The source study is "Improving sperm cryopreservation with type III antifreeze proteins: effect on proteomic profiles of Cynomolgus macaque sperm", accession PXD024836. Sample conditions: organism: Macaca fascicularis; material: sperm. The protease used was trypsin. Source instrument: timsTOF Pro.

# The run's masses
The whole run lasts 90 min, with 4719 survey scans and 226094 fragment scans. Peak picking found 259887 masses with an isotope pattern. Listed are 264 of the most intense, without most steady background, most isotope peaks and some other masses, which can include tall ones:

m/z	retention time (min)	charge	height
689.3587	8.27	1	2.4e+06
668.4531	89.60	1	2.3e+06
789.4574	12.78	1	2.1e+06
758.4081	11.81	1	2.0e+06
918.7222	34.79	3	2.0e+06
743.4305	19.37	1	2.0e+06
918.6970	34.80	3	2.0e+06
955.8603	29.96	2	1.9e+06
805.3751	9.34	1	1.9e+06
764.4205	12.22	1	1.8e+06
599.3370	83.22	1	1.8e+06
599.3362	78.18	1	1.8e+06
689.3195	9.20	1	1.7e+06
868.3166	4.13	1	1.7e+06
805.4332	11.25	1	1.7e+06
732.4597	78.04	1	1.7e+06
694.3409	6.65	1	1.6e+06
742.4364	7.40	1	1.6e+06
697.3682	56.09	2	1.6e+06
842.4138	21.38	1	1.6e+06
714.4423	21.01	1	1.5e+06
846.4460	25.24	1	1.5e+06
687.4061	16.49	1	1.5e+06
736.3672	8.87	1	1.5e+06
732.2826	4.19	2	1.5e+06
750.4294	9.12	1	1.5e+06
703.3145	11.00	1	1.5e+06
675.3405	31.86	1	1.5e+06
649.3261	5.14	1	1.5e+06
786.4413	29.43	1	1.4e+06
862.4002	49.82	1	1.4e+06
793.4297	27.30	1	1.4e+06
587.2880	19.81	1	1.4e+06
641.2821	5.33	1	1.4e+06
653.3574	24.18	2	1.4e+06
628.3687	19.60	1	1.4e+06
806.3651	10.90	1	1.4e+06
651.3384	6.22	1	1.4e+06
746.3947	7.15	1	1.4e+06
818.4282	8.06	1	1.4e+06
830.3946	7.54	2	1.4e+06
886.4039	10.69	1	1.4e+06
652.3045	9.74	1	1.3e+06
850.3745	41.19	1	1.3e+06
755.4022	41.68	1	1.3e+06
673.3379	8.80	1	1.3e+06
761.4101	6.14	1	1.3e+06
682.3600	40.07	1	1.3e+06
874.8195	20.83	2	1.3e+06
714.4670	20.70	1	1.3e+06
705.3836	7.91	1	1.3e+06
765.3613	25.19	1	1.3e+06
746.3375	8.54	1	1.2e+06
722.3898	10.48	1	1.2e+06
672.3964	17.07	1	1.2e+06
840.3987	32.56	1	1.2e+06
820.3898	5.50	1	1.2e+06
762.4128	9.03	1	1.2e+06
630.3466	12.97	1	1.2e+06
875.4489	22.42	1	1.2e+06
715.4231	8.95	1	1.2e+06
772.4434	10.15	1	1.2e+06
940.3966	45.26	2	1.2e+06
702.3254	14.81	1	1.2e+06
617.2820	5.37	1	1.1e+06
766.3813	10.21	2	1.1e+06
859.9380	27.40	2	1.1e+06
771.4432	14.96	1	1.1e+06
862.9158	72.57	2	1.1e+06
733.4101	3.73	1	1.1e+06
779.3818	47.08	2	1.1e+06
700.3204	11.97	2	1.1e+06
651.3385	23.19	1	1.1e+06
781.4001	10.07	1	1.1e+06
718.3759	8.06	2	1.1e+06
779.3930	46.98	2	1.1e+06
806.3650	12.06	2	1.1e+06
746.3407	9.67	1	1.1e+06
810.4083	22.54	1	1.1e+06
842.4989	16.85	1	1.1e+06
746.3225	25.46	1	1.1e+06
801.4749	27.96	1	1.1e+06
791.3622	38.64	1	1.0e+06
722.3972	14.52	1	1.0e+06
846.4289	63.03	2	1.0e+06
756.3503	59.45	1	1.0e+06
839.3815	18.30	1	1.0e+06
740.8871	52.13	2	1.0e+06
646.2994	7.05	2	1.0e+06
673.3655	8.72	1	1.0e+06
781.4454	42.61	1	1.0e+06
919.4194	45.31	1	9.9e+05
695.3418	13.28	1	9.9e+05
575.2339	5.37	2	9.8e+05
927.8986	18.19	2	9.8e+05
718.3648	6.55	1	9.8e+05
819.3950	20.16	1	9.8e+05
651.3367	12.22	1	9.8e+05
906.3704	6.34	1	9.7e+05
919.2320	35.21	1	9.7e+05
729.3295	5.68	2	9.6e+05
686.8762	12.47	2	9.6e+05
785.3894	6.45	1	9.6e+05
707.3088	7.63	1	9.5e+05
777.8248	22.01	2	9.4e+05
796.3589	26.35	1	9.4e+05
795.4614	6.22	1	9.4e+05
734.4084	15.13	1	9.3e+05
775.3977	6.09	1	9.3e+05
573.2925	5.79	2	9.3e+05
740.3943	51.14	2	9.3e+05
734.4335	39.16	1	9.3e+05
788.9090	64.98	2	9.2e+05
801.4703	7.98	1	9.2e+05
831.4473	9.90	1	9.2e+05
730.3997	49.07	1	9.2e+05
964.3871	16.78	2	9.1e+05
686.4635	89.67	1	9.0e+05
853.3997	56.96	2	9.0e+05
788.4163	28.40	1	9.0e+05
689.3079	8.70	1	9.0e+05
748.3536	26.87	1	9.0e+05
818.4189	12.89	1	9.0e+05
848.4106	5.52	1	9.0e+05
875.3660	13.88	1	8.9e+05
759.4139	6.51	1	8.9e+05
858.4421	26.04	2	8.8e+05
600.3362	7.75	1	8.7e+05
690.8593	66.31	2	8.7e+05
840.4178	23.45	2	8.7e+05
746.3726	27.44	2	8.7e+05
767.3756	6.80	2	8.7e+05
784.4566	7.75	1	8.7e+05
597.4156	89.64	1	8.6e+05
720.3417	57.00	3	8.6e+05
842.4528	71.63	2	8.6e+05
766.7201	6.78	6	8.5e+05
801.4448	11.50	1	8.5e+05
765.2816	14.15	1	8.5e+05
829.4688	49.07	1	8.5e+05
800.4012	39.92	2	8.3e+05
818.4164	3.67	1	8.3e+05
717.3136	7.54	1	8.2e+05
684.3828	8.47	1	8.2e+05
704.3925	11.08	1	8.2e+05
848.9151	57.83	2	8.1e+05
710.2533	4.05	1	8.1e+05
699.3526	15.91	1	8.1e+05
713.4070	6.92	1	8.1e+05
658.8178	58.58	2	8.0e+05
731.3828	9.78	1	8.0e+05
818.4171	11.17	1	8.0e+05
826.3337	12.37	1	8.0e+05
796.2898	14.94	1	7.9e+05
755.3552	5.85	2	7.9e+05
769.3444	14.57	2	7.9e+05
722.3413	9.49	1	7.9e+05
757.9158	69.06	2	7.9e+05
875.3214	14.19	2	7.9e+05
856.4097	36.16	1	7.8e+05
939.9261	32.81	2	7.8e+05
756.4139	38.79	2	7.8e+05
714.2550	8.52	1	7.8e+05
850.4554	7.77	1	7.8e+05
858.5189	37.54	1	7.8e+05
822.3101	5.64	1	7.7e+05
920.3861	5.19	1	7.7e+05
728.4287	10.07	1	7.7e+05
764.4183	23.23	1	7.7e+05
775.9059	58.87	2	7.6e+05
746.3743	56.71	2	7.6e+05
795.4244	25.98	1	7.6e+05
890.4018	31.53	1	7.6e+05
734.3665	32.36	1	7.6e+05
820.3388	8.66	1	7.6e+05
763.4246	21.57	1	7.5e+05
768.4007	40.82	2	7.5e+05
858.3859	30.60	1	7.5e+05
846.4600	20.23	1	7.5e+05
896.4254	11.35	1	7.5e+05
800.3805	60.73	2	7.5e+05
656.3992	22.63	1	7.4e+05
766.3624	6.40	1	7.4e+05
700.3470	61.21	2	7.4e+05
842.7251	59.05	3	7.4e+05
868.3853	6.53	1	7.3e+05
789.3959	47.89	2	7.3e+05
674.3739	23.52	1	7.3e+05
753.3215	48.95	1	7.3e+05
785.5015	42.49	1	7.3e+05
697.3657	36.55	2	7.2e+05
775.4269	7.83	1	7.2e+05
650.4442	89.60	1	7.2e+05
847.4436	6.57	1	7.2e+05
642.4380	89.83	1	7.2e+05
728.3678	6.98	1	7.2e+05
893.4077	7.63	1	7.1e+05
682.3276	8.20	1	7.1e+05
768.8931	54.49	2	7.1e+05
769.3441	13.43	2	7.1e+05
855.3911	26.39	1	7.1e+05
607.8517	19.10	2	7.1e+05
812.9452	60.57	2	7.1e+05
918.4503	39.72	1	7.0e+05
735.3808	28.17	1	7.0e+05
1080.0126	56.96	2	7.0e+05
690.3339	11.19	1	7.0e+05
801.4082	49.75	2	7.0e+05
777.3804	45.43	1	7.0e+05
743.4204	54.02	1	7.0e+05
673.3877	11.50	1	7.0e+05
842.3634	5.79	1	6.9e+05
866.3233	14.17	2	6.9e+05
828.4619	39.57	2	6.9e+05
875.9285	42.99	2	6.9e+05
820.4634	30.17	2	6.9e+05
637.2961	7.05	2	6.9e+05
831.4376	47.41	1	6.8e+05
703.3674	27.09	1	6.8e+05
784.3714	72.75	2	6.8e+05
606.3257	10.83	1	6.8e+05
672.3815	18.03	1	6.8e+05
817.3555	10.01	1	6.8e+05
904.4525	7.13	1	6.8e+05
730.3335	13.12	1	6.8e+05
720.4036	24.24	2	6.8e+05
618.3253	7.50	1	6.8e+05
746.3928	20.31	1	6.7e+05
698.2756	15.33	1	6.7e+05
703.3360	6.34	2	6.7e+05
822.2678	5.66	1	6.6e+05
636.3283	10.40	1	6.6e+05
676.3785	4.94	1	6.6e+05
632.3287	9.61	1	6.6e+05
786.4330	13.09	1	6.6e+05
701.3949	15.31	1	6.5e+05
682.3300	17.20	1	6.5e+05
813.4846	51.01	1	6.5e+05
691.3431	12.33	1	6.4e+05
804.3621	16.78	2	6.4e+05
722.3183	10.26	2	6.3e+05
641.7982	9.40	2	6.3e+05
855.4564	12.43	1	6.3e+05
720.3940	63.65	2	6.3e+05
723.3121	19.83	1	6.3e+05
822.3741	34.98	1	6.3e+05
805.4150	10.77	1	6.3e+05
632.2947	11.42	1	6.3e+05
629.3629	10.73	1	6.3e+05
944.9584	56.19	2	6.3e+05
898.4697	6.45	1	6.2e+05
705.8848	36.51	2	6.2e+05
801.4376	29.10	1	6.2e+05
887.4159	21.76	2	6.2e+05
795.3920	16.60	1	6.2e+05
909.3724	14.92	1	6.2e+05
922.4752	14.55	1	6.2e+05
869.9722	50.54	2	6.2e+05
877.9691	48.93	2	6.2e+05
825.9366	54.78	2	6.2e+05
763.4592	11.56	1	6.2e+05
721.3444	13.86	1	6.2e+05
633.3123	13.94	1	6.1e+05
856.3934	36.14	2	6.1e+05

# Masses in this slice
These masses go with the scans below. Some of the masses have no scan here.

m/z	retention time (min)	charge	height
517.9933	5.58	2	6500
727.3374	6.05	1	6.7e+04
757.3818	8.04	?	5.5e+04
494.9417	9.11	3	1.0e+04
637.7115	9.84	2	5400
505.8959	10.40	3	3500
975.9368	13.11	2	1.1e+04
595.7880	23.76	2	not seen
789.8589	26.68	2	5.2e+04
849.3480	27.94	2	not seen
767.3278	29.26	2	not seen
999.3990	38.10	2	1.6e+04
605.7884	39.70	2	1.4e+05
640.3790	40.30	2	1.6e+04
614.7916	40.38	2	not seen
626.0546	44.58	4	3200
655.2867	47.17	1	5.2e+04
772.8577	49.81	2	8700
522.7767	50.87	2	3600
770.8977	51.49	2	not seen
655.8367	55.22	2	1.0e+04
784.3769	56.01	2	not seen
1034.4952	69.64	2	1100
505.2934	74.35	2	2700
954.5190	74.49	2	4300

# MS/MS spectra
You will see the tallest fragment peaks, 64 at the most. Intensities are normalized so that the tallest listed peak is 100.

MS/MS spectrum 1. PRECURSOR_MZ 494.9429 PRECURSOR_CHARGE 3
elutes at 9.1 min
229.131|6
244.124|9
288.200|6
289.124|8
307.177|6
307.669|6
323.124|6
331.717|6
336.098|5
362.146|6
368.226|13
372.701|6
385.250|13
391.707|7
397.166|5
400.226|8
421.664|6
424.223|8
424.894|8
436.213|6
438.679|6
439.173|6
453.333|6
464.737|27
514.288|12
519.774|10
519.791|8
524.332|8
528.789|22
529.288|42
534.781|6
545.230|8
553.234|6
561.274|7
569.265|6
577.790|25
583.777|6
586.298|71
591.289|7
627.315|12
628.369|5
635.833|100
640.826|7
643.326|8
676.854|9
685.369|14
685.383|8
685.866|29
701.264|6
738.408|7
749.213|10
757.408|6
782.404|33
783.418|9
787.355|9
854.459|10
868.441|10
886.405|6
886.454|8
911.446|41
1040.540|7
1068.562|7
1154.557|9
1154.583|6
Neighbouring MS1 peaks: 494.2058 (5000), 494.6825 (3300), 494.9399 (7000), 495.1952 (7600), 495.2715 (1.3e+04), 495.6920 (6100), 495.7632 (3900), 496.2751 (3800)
Likeliest peptide: LVVDKEEERPLR, probability 99%
Ion assignments:
m/z 244.124: internal-DK
m/z 288.200: y2+
m/z 368.226: y3-NH3+
m/z 385.250: y3+
m/z 391.707: y6-NH3++
m/z 400.226: y6++
m/z 424.223: y10+++
m/z 464.737: y7++
m/z 519.791: y8-H2O++
m/z 524.332: y4-NH3+
m/z 528.789: y8++
m/z 577.790: y9-NH3++
m/z 586.298: y9++
m/z 627.315: y10-NH3++
m/z 635.833: y10++
m/z 676.854: y11-NH3++
m/z 685.369: y11++
m/z 782.404: y6-NH3+
m/z 911.446: y7-NH3+
m/z 1154.583: y9-NH3+

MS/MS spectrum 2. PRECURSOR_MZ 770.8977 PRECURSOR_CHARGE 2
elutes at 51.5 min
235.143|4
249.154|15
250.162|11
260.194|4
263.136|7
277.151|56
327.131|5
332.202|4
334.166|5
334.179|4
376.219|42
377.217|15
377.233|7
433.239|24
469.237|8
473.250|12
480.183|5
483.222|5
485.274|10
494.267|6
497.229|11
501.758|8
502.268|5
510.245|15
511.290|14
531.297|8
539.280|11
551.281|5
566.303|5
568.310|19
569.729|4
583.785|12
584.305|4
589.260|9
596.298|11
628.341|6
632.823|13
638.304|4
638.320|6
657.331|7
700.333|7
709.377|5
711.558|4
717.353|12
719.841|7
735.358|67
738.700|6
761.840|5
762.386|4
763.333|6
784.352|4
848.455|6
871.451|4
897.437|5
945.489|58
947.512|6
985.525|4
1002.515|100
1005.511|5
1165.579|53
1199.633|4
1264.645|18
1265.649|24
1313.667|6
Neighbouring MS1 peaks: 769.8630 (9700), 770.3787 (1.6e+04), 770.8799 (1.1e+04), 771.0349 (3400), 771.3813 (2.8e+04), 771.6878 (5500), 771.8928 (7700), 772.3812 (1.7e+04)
Likeliest peptide: LYVYGPLPQTFDK, probability 99%
Ion assignments:
m/z 235.143: internal-YV-CO
m/z 249.154: a2+
m/z 263.136: internal-YV
m/z 277.151: b2+
m/z 376.219: b3+
m/z 473.250: y8++
m/z 501.758: y9++
m/z 510.245: y4+
m/z 539.280: b4+
m/z 568.310: a5+
m/z 596.298: b5+
m/z 632.823: y11++
m/z 638.304: y5+
m/z 717.353: y6-H2O+
m/z 735.358: y6+
m/z 762.386: precursor-NH3++
m/z 945.489: y8+
m/z 1002.515: y9+
m/z 1165.579: y10+
m/z 1264.645: y11+
m/z 1265.649: y11+ isotope

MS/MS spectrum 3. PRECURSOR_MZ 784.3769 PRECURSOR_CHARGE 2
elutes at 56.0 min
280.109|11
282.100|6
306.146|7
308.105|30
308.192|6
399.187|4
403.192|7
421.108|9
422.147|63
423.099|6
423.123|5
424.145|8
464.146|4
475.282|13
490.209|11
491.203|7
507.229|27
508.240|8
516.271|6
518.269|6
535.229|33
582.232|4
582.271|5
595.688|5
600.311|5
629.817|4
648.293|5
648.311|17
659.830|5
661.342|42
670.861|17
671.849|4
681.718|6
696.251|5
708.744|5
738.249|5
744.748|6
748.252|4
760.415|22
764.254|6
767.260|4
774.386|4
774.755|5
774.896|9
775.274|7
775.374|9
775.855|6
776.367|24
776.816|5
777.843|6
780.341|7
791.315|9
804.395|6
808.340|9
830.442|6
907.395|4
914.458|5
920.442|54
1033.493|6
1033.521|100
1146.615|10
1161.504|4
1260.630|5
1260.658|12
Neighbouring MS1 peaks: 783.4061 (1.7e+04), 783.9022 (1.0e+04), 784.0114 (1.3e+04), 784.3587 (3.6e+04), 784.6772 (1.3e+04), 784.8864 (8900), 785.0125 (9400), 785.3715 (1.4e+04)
Likeliest peptide: C(+57.02)FNILC(+57.02)VGETGIGK, probability 99%
Ion assignments:
m/z 280.109: a2+
m/z 308.105: b2+
m/z 422.147: b3+
m/z 475.282: y5+
m/z 535.229: b4+
m/z 648.311: b5+
m/z 661.342: y7+
m/z 760.415: y8+
m/z 775.374: precursor-H2O++
m/z 775.855: precursor-NH3++
m/z 780.341: a6+
m/z 791.315: b6-NH3+
m/z 808.340: b6+
m/z 907.395: b7+
m/z 920.442: y9+
m/z 1033.521: y10+
m/z 1146.615: y11+
m/z 1260.658: y12+

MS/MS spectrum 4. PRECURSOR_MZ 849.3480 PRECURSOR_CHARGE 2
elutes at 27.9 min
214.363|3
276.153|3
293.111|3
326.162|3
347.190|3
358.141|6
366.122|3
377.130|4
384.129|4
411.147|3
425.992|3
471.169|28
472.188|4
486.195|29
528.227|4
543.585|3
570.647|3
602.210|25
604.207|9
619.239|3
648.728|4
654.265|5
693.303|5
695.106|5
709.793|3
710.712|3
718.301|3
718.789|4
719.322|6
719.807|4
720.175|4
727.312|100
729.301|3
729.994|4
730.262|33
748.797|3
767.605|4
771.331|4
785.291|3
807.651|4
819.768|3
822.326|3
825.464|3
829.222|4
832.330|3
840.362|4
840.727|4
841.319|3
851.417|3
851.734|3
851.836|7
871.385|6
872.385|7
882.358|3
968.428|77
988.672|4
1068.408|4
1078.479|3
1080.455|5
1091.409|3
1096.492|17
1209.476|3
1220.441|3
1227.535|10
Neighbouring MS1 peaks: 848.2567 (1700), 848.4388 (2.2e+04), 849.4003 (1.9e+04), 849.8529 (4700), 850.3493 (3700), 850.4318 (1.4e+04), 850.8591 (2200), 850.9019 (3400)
Likeliest peptide: DEPEMQPTYEMAEK, probability 99%
Ion assignments:
m/z 276.153: y2+
m/z 293.111: internal-YE
m/z 347.190: y3+
m/z 358.141: internal-PEM
m/z 471.169: b4+
m/z 486.195: internal-PEMQ
m/z 602.210: b5+
m/z 718.301: y12-H2O++
m/z 718.789: y12-NH3++
m/z 727.312: y12++
m/z 730.262: b6+
m/z 871.385: y7+
m/z 872.385: y7+ isotope
m/z 968.428: y8+
m/z 1078.479: y9-H2O+
m/z 1091.409: b9+
m/z 1096.492: y9+
m/z 1227.535: y10+

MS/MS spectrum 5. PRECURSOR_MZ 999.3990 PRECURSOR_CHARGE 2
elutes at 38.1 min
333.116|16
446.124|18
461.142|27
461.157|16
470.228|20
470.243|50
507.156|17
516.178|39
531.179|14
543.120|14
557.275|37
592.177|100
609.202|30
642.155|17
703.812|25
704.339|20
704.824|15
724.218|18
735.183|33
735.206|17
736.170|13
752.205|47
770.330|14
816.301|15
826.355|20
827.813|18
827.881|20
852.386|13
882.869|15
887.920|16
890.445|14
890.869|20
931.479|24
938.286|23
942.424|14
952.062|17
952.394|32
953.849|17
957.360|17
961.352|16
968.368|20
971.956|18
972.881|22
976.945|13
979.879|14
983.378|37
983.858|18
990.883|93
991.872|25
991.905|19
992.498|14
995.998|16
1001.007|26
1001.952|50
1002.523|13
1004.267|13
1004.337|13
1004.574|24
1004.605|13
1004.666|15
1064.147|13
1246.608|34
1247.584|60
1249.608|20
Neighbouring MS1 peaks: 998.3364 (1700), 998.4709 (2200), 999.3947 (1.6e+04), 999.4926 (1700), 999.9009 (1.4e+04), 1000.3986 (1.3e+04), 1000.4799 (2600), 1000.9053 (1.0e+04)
Likeliest peptide: GC(+57.02)ENMC(+57.02)PSMNLFSHGTR, probability 99%
Ion assignments:
m/z 461.142: b4+
m/z 470.243: y4+
m/z 557.275: y5+
m/z 592.177: b5+
m/z 703.812: y12++
m/z 704.339: y6+
m/z 724.218: a6+
m/z 735.183: b6-NH3+
m/z 752.205: b6+
m/z 826.355: y14++
m/z 890.869: y15++
m/z 931.479: y8+
m/z 990.883: precursor-NH3++
m/z 1246.608: y11+

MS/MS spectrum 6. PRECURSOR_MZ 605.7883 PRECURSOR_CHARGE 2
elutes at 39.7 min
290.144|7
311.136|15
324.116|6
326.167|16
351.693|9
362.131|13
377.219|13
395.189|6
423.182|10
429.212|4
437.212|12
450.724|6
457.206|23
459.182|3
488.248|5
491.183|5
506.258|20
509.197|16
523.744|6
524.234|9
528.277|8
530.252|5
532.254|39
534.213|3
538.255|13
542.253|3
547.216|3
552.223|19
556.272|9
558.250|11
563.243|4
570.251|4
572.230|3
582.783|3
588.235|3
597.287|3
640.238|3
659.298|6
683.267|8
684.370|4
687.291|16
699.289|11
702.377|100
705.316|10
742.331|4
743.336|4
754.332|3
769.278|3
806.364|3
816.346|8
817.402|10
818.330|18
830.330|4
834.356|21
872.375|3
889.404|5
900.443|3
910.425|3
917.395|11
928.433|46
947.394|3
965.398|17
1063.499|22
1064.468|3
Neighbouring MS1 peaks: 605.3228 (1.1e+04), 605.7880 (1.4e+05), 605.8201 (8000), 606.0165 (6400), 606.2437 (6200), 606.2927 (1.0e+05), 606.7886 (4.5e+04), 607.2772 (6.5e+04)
Likeliest peptide: FYT(-18.01)DPVEMVK, probability 90%
Ion assignments:
m/z 311.136: b2+
m/z 326.167: internal-PVE
m/z 351.693: y6++
m/z 362.131: internal-YT(-18.01)D
m/z 377.219: y3+
m/z 395.189: internal-T(-18.01)DPV
m/z 450.724: y8++
m/z 457.206: internal-PVEM
m/z 459.182: internal-YT(-18.01)DP
m/z 488.248: y4-H2O+
m/z 491.183: b4-H2O+
m/z 506.258: y4+
m/z 509.197: b4+
m/z 523.744: y9-NH3++
m/z 532.254: y9++
m/z 556.272: internal-PVEMV
m/z 588.235: b5-H2O+
m/z 684.370: y6-H2O+
m/z 702.377: y6+
m/z 705.316: b6+
m/z 806.364: a7+
m/z 816.346: b7-H2O+
m/z 817.402: y7+
m/z 834.356: b7+
m/z 900.443: y8+
m/z 947.394: b8-H2O+
m/z 965.398: b8+
m/z 1063.499: y9+
m/z 1064.468: b9+

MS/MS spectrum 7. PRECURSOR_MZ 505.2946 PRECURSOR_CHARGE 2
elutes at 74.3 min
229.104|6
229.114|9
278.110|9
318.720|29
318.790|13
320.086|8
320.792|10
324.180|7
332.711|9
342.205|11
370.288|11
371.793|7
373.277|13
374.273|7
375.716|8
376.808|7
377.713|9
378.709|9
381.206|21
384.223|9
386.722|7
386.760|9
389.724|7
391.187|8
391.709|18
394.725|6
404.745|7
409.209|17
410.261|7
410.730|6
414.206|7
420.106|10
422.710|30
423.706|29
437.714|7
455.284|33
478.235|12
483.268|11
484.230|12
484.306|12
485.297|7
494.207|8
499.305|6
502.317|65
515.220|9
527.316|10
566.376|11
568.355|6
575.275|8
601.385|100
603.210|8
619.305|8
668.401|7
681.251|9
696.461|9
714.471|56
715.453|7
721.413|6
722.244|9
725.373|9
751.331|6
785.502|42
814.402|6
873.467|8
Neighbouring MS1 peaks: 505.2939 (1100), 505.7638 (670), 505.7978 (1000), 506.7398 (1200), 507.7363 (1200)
Likeliest peptide: no reliable match

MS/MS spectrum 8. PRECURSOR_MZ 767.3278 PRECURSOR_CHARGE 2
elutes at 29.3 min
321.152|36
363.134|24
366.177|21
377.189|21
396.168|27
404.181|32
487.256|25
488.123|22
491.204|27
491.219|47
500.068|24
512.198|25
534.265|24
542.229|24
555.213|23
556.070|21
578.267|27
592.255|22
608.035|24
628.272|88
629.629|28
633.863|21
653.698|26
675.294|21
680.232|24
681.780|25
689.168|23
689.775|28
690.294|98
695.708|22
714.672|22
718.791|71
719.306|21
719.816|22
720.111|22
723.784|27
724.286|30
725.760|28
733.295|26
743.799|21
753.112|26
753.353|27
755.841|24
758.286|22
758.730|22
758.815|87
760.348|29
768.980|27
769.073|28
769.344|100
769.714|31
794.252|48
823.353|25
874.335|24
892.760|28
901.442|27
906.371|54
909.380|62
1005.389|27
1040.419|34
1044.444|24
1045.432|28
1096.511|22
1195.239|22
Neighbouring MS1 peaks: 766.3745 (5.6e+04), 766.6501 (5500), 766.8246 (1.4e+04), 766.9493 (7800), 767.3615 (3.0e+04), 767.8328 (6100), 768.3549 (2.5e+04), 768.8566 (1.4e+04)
Likeliest peptide: PGPNQMSGHHDSNR, probability 99%
Ion assignments:
m/z 366.177: b4+
m/z 491.219: y4+
m/z 512.198: y9-NH3++
m/z 628.272: y5+
m/z 681.780: y12-NH3++
m/z 690.294: y12++
m/z 718.791: y13++
m/z 758.815: precursor-NH3++
m/z 769.344: b8+
m/z 906.371: b9+
m/z 909.380: y8+
m/z 1040.419: y9+

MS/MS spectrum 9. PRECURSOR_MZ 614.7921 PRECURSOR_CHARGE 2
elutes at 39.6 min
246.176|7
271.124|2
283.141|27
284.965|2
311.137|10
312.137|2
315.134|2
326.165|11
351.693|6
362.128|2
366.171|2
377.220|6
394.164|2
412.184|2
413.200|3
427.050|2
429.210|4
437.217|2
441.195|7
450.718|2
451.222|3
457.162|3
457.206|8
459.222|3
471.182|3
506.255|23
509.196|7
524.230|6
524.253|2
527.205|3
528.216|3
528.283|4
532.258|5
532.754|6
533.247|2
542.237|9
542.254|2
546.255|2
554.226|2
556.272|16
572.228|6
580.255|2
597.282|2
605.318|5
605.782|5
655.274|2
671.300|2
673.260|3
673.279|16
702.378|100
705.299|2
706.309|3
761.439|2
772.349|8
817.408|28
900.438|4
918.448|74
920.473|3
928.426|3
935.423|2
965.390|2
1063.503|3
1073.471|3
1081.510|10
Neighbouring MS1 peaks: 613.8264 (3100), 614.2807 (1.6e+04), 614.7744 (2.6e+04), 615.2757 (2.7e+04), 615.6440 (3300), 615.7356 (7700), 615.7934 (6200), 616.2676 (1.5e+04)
Relative to scan 6, the neutral mass is about 18.01 Da heavier. The peaks in common include scan 6's b2+, y3+, y4+, y6+, y6++ and y7+. Shifted by that mass: scan 6's b4+ to 527.205, y8+ to 918.448, y9+ to 1081.510.
Likeliest peptide: FYTDPVEMVK, probability 99%
Ion assignments:
m/z 246.176: y2+
m/z 283.141: a2+
m/z 311.137: b2+
m/z 326.165: internal-PVE
m/z 351.693: y6++
m/z 377.220: y3+
m/z 412.184: b3+
m/z 413.200: internal-TDPV
m/z 441.195: internal-DPVE
m/z 450.718: y8-H2O++
m/z 451.222: y8-NH3++
m/z 457.206: internal-PVEM
m/z 459.222: internal-VEMV
m/z 506.255: y4+
m/z 509.196: b4-H2O+
m/z 527.205: b4+
m/z 532.258: y9-H2O++
m/z 532.754: y9-NH3++
m/z 556.272: internal-PVEMV
m/z 605.318: y5+
m/z 605.782: precursor-H2O++
m/z 702.378: y6+
m/z 817.408: y7+
m/z 900.438: y8-H2O+
m/z 918.448: y8+
m/z 965.390: b8-H2O+
m/z 1063.503: y9-H2O+
m/z 1081.510: y9+

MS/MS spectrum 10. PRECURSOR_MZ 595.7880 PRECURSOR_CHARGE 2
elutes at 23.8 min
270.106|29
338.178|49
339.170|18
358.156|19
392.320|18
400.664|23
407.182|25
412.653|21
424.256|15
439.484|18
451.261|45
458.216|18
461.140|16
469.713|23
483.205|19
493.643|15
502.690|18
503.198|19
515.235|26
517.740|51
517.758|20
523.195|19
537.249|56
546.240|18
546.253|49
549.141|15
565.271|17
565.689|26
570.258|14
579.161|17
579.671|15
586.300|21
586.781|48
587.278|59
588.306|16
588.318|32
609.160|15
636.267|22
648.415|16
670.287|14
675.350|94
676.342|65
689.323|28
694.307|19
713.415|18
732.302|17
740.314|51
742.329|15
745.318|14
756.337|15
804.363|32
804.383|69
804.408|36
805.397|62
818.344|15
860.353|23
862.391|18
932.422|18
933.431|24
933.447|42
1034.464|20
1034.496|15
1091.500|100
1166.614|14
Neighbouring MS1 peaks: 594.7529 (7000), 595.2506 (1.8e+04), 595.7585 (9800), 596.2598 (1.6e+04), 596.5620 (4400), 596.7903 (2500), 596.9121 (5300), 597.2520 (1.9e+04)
Likeliest peptide: VGTEESHIYR, probability 99%
Ion assignments:
m/z 338.178: y2+
m/z 451.261: y3+
m/z 458.216: y7-H2O++
m/z 517.740: y8++
m/z 537.249: y9-H2O++
m/z 546.253: y9++
m/z 586.781: precursor-H2O++
m/z 587.278: precursor-NH3++
m/z 588.318: y4+
m/z 675.350: y5+
m/z 740.314: b7+
m/z 804.383: y6+
m/z 933.431: y7+
m/z 1091.500: y9+

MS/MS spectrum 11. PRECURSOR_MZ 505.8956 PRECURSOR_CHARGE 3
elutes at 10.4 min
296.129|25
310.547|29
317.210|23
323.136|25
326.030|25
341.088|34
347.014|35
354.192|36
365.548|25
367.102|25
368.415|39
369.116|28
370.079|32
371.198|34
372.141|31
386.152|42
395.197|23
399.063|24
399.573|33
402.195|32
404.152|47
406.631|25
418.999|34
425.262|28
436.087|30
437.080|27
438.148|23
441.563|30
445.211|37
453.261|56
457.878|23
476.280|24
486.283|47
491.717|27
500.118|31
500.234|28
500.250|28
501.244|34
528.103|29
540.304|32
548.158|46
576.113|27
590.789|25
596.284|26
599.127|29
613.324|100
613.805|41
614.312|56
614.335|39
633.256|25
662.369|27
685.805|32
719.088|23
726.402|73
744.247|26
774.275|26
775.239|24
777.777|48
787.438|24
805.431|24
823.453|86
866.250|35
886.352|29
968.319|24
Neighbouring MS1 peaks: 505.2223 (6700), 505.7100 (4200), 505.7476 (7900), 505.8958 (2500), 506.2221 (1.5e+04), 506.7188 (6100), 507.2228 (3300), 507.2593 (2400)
Likeliest peptide: EC(+57.02)C(+57.02)DKPLLEKSH, probability 99%
Ion assignments:
m/z 371.198: y3+
m/z 404.152: internal-C(+57.02)DK
m/z 436.087: internal-C(+57.02)C(+57.02)D
m/z 476.280: y8++
m/z 500.250: y4+
m/z 596.284: y5-NH3+
m/z 613.324: y5+
m/z 613.805: y10++
m/z 614.312: y10++ isotope
m/z 726.402: y6+
m/z 805.431: y7-H2O+
m/z 823.453: y7+

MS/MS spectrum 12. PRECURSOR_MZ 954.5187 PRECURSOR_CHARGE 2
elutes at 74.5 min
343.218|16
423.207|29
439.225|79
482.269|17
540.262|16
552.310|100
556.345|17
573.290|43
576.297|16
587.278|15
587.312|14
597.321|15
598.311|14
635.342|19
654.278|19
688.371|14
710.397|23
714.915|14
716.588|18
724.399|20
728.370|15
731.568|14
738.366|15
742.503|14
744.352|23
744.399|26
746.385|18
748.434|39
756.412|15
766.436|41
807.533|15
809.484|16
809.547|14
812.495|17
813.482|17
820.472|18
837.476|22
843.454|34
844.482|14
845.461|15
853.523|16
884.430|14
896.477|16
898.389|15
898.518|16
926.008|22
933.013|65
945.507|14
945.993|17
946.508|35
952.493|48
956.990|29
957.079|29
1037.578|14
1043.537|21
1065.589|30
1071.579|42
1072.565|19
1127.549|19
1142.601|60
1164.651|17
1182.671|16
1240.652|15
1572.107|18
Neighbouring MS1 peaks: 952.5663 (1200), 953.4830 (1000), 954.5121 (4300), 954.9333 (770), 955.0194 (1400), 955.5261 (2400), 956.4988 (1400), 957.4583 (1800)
Likeliest peptide: GGPNIITLADIVK(+43.01)DPVSR, probability 90%
Ion assignments:
m/z 439.225: b5+
m/z 552.310: b6+
m/z 573.290: y5+
m/z 635.342: b7-H2O+
m/z 744.399: y6+
m/z 748.434: b8-H2O+
m/z 766.436: b8+
m/z 809.484: a9+
m/z 837.476: b9+
m/z 843.454: y7+
m/z 926.008: y17++
m/z 945.507: precursor-H2O++
m/z 945.993: precursor-NH3++
m/z 952.493: b10+
m/z 1065.589: b11+
m/z 1071.579: y9+
m/z 1142.601: y10+
m/z 1164.651: b12+

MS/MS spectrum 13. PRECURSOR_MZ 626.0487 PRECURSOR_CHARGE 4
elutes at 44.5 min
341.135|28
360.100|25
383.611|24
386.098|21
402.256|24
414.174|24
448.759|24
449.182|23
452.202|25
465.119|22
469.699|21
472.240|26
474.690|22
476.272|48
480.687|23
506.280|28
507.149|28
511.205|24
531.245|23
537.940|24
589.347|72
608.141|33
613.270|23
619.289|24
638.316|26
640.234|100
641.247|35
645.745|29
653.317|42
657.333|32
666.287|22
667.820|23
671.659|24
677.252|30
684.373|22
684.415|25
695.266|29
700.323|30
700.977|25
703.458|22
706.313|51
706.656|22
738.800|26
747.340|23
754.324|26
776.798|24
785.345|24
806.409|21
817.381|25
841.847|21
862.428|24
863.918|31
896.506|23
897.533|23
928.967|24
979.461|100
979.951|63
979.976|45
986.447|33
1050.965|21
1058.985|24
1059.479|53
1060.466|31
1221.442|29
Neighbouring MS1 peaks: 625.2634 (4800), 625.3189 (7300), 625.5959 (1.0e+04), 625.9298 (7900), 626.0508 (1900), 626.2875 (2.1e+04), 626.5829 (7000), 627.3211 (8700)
Likeliest peptide: TLGLC(+57.02)TEDEDLKDDGHIITLDK, probability 90%
Ion assignments:
m/z 448.759: y8++
m/z 476.272: y4+
m/z 506.280: y9++
m/z 537.940: y14+++
m/z 589.347: y5+
m/z 619.289: y16+++
m/z 684.373: y12++
m/z 684.415: y6-H2O+
m/z 706.313: y18+++
m/z 806.409: y14++
m/z 863.918: y15++
m/z 896.506: y8+
m/z 1058.985: y18++
m/z 1059.479: y18++ isotope

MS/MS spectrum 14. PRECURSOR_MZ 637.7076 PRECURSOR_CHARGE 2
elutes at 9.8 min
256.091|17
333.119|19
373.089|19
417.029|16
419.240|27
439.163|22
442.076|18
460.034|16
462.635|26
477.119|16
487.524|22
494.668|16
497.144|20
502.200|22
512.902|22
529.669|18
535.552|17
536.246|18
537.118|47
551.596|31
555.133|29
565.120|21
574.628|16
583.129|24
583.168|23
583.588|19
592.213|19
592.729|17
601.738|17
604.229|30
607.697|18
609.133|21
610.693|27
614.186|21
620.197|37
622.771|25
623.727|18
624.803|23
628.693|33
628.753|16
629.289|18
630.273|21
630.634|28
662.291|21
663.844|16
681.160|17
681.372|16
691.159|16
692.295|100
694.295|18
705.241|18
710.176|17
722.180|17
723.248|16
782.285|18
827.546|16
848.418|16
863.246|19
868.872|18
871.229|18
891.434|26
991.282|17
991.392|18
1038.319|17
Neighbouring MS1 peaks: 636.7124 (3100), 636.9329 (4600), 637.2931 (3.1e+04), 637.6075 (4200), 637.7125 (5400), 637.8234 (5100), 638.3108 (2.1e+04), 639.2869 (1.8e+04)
Likeliest peptide: no confident match

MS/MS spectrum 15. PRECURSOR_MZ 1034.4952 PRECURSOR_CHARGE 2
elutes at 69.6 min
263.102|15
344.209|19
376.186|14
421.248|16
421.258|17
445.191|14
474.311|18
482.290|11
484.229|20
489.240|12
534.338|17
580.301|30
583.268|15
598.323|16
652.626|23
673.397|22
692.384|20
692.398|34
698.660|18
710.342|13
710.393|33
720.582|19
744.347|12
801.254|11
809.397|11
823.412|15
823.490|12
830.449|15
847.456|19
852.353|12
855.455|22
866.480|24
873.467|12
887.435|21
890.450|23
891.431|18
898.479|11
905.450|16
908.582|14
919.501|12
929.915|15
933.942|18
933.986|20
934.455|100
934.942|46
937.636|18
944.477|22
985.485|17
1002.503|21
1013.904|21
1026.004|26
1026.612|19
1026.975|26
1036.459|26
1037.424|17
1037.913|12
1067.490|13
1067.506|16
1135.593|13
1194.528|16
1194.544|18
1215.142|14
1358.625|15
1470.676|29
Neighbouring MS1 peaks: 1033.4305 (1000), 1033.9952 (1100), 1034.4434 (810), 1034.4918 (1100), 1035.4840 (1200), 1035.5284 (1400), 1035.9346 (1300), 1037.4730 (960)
Likeliest peptide: SLPADILYEDQQ(+0.98)C(+57.02)LVFR, probability 55%
Ion assignments:
m/z 421.258: y3+
m/z 534.338: y4+
m/z 692.398: b7-H2O+
m/z 823.412: y6+
m/z 855.455: b8-H2O+
m/z 873.467: b8+
m/z 934.455: y15++
m/z 1002.503: b9+
m/z 1026.004: precursor-NH3++
m/z 1358.625: y10+

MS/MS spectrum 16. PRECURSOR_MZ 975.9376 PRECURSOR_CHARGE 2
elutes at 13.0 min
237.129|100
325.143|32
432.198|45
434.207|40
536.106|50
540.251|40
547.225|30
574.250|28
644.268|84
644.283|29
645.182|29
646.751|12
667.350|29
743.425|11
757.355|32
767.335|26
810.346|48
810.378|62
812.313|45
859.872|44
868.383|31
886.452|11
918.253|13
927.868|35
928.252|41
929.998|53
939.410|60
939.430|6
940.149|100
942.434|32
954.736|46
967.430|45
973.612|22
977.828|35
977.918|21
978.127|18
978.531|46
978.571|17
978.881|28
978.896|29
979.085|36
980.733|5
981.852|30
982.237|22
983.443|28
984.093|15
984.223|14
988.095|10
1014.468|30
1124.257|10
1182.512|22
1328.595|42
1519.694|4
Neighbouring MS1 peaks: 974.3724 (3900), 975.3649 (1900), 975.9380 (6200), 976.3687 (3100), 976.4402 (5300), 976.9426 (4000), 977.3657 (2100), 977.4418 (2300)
Likeliest peptide: HVMQQGEQQQIPDPC(+57.02)R, probability 90%
Ion assignments:
m/z 237.129: b2+
m/z 432.198: y3+
m/z 547.225: y4+
m/z 644.283: y5+
m/z 757.355: y6+
m/z 810.346: b7+
m/z 868.383: y7-NH3+
m/z 967.430: precursor-NH3++
m/z 1519.694: b13+

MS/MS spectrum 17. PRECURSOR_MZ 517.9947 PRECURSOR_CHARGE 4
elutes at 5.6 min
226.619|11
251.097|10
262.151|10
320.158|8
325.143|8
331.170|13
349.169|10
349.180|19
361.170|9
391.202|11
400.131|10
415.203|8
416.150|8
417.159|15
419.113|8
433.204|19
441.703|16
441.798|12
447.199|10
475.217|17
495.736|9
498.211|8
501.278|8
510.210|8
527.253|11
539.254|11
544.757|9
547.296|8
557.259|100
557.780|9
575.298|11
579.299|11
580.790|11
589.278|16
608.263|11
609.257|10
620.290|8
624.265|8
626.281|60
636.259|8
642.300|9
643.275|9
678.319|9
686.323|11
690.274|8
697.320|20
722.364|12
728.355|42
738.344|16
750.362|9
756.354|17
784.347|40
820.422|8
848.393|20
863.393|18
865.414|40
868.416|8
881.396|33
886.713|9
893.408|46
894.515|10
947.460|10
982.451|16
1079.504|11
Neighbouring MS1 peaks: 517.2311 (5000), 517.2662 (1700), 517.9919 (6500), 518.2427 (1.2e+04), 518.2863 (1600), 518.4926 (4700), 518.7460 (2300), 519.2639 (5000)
Likeliest peptide: unknown

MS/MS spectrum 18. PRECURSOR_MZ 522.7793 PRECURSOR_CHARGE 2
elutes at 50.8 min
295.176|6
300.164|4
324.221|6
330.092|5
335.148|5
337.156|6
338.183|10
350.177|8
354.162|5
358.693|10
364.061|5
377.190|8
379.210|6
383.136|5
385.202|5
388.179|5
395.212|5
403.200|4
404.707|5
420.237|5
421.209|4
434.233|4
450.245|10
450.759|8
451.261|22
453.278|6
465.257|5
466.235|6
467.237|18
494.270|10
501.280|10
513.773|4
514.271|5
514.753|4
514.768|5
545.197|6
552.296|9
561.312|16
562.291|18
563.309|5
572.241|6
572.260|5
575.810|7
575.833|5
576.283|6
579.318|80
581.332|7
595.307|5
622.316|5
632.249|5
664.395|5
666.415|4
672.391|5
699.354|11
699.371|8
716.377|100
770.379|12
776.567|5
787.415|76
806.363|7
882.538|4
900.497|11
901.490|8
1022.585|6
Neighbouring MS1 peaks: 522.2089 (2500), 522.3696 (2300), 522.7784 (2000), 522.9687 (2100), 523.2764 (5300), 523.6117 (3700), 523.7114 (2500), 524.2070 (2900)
Likeliest peptide: GSLAHQIYR, probability 99%
Ion assignments:
m/z 337.156: internal-AHQ
m/z 338.183: y2+
m/z 350.177: y5-NH3++
m/z 358.693: y5++
m/z 434.233: y3-NH3+
m/z 450.245: internal-LAHQ
m/z 450.759: y7++
m/z 451.261: y3+
m/z 466.235: b5+
m/z 494.270: y8++
m/z 513.773: precursor-H2O++
m/z 514.271: precursor-NH3++
m/z 514.768: precursor-NH3++ isotope
m/z 561.312: y4-H2O+
m/z 562.291: y4-NH3+
m/z 576.283: b6-H2O+
m/z 579.318: y4+
m/z 699.354: y5-NH3+
m/z 716.377: y5+
m/z 770.379: y6-NH3+
m/z 787.415: y6+
m/z 900.497: y7+

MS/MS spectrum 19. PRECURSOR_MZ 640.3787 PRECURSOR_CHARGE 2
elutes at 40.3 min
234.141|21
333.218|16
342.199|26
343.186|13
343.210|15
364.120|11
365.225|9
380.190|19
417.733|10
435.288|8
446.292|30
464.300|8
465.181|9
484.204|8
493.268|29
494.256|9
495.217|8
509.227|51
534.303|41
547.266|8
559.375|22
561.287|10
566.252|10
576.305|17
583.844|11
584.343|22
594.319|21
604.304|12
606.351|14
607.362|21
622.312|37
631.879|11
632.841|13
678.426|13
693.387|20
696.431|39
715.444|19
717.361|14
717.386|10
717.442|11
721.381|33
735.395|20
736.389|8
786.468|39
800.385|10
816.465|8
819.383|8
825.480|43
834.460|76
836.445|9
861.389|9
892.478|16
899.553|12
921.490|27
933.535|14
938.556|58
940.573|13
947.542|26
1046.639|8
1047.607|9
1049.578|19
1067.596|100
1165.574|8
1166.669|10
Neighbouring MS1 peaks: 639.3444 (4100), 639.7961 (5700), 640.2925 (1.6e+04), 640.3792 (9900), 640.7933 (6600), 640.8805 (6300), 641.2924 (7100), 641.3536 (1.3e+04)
Likeliest peptide: LVELEHILVSK, probability 99%
Ion assignments:
m/z 234.141: y2+
m/z 342.199: b3+
m/z 380.190: internal-LEH
m/z 417.733: b7++
m/z 446.292: y4+
m/z 493.268: internal-LEHI
m/z 509.227: internal-ELEH
m/z 534.303: y9++
m/z 559.375: y5+
m/z 583.844: y10++
m/z 678.426: y6-H2O+
m/z 693.387: a6+
m/z 696.431: y6+
m/z 721.381: b6+
m/z 816.465: b7-H2O+
m/z 825.480: y7+
m/z 834.460: b7+
m/z 938.556: y8+
m/z 947.542: b8+
m/z 1049.578: y9-H2O+
m/z 1067.596: y9+
m/z 1166.669: y10+

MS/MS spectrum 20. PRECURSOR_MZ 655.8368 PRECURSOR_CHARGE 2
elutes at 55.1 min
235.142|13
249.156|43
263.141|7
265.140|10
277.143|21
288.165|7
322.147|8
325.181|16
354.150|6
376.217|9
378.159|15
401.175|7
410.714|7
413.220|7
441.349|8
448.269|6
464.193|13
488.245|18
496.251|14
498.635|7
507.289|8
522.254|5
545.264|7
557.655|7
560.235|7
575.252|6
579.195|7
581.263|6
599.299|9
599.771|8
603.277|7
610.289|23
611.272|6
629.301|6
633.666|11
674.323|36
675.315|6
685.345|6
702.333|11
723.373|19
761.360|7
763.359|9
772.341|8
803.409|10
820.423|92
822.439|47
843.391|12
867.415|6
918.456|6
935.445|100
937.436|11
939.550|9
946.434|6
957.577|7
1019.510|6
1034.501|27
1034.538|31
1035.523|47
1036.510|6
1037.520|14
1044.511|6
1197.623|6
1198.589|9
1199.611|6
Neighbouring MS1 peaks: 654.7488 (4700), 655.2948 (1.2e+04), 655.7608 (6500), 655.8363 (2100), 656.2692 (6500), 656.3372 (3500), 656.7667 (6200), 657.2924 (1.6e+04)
Likeliest peptide: LYVDPINYWK, probability 99%
Ion assignments:
m/z 249.156: a2+
m/z 325.181: internal-PIN
m/z 376.217: b3+
m/z 378.159: internal-YVD
m/z 410.714: y6++
m/z 488.245: internal-PINY
m/z 496.251: y3+
m/z 599.299: y9++
m/z 610.289: y4+
m/z 674.323: internal-PINYW
m/z 723.373: y5+
m/z 803.409: y6-NH3+
m/z 820.423: y6+
m/z 935.445: y7+
m/z 1034.501: y8+

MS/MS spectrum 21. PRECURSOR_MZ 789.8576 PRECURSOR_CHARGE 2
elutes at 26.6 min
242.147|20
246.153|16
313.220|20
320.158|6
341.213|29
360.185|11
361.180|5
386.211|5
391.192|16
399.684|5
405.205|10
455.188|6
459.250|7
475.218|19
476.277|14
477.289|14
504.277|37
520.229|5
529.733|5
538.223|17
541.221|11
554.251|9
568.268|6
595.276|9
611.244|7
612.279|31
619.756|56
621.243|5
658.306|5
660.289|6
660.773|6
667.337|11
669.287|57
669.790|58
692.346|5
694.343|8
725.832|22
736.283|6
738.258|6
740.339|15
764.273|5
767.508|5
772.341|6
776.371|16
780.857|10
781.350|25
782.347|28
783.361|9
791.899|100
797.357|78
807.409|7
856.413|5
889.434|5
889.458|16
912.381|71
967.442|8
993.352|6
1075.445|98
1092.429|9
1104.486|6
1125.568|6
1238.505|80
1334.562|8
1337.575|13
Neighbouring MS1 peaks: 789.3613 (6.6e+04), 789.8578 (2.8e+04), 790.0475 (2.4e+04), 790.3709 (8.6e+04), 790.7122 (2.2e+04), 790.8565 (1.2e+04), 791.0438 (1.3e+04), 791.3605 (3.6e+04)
Likeliest peptide: GAIVYYDGQHNDAR, probability 99%
Ion assignments:
m/z 242.147: b3+
m/z 246.153: y2+
m/z 313.220: a4+
m/z 341.213: b4+
m/z 361.180: y3+
m/z 475.218: y4+
m/z 504.277: b5+
m/z 538.223: y9++
m/z 541.221: internal-VYYD
m/z 611.244: y10-NH3++
m/z 612.279: y5+
m/z 619.756: y10++
m/z 660.289: y11-H2O++
m/z 660.773: y11-NH3++
m/z 667.337: b6+
m/z 669.287: y11++
m/z 669.790: y11++ isotope
m/z 725.832: y12++
m/z 740.339: y6+
m/z 780.857: precursor-H2O++
m/z 781.350: precursor-NH3++
m/z 797.357: y7+
m/z 912.381: y8+
m/z 967.442: b9+
m/z 1075.445: y9+
m/z 1238.505: y10+
m/z 1337.575: y11+

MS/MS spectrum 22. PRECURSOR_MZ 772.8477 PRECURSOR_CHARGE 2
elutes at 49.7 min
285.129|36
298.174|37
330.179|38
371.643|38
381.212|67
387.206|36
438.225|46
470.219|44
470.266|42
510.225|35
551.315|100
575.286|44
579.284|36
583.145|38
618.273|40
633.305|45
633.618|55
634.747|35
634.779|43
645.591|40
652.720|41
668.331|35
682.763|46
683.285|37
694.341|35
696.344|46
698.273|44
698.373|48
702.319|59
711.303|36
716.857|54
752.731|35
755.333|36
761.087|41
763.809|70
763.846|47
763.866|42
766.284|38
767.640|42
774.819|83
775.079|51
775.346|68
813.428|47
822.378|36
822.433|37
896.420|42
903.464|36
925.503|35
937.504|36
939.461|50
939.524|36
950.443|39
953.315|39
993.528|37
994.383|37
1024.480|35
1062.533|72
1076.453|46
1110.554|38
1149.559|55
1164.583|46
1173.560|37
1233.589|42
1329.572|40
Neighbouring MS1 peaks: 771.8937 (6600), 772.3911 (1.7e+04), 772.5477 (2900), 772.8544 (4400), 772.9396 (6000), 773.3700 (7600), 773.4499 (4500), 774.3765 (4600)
Likeliest peptide: TNC(+57.02)EDINFLGFSK, probability 50%
Ion assignments:
m/z 381.212: y3+
m/z 438.225: y4+
m/z 551.315: y5+
m/z 698.373: y6+
m/z 763.846: precursor-H2O++
m/z 925.503: y8+
m/z 994.383: b8+

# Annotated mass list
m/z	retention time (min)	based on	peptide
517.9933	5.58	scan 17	no label
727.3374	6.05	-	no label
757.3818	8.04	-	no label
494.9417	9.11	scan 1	LVVDKEEERPLR
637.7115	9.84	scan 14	no label
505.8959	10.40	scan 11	EC(+57.02)C(+57.02)DKPLLEKSH
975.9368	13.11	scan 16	HVMQQGEQQQIPDPC(+57.02)R
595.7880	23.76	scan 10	VGTEESHIYR
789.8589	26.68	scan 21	GAIVYYDGQHNDAR
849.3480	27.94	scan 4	DEPEMQPTYEMAEK
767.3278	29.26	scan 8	PGPNQMSGHHDSNR
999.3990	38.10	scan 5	GC(+57.02)ENMC(+57.02)PSMNLFSHGTR
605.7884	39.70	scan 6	FYT(-18.01)DPVEMVK
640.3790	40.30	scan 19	LVELEHILVSK
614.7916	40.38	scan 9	FYTDPVEMVK
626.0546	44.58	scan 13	TLGLC(+57.02)TEDEDLKDDGHIITLDK
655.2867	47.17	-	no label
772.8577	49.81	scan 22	TNC(+57.02)EDINFLGFSK (uncertain)
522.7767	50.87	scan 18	GSLAHQIYR
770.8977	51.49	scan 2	LYVYGPLPQTFDK
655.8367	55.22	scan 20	LYVDPINYWK
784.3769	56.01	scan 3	C(+57.02)FNILC(+57.02)VGETGIGK
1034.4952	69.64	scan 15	SLPADILYEDQQ(+0.98)C(+57.02)LVFR (uncertain)
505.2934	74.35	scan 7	no label
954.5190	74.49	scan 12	GGPNIITLADIVK(+43.01)DPVSR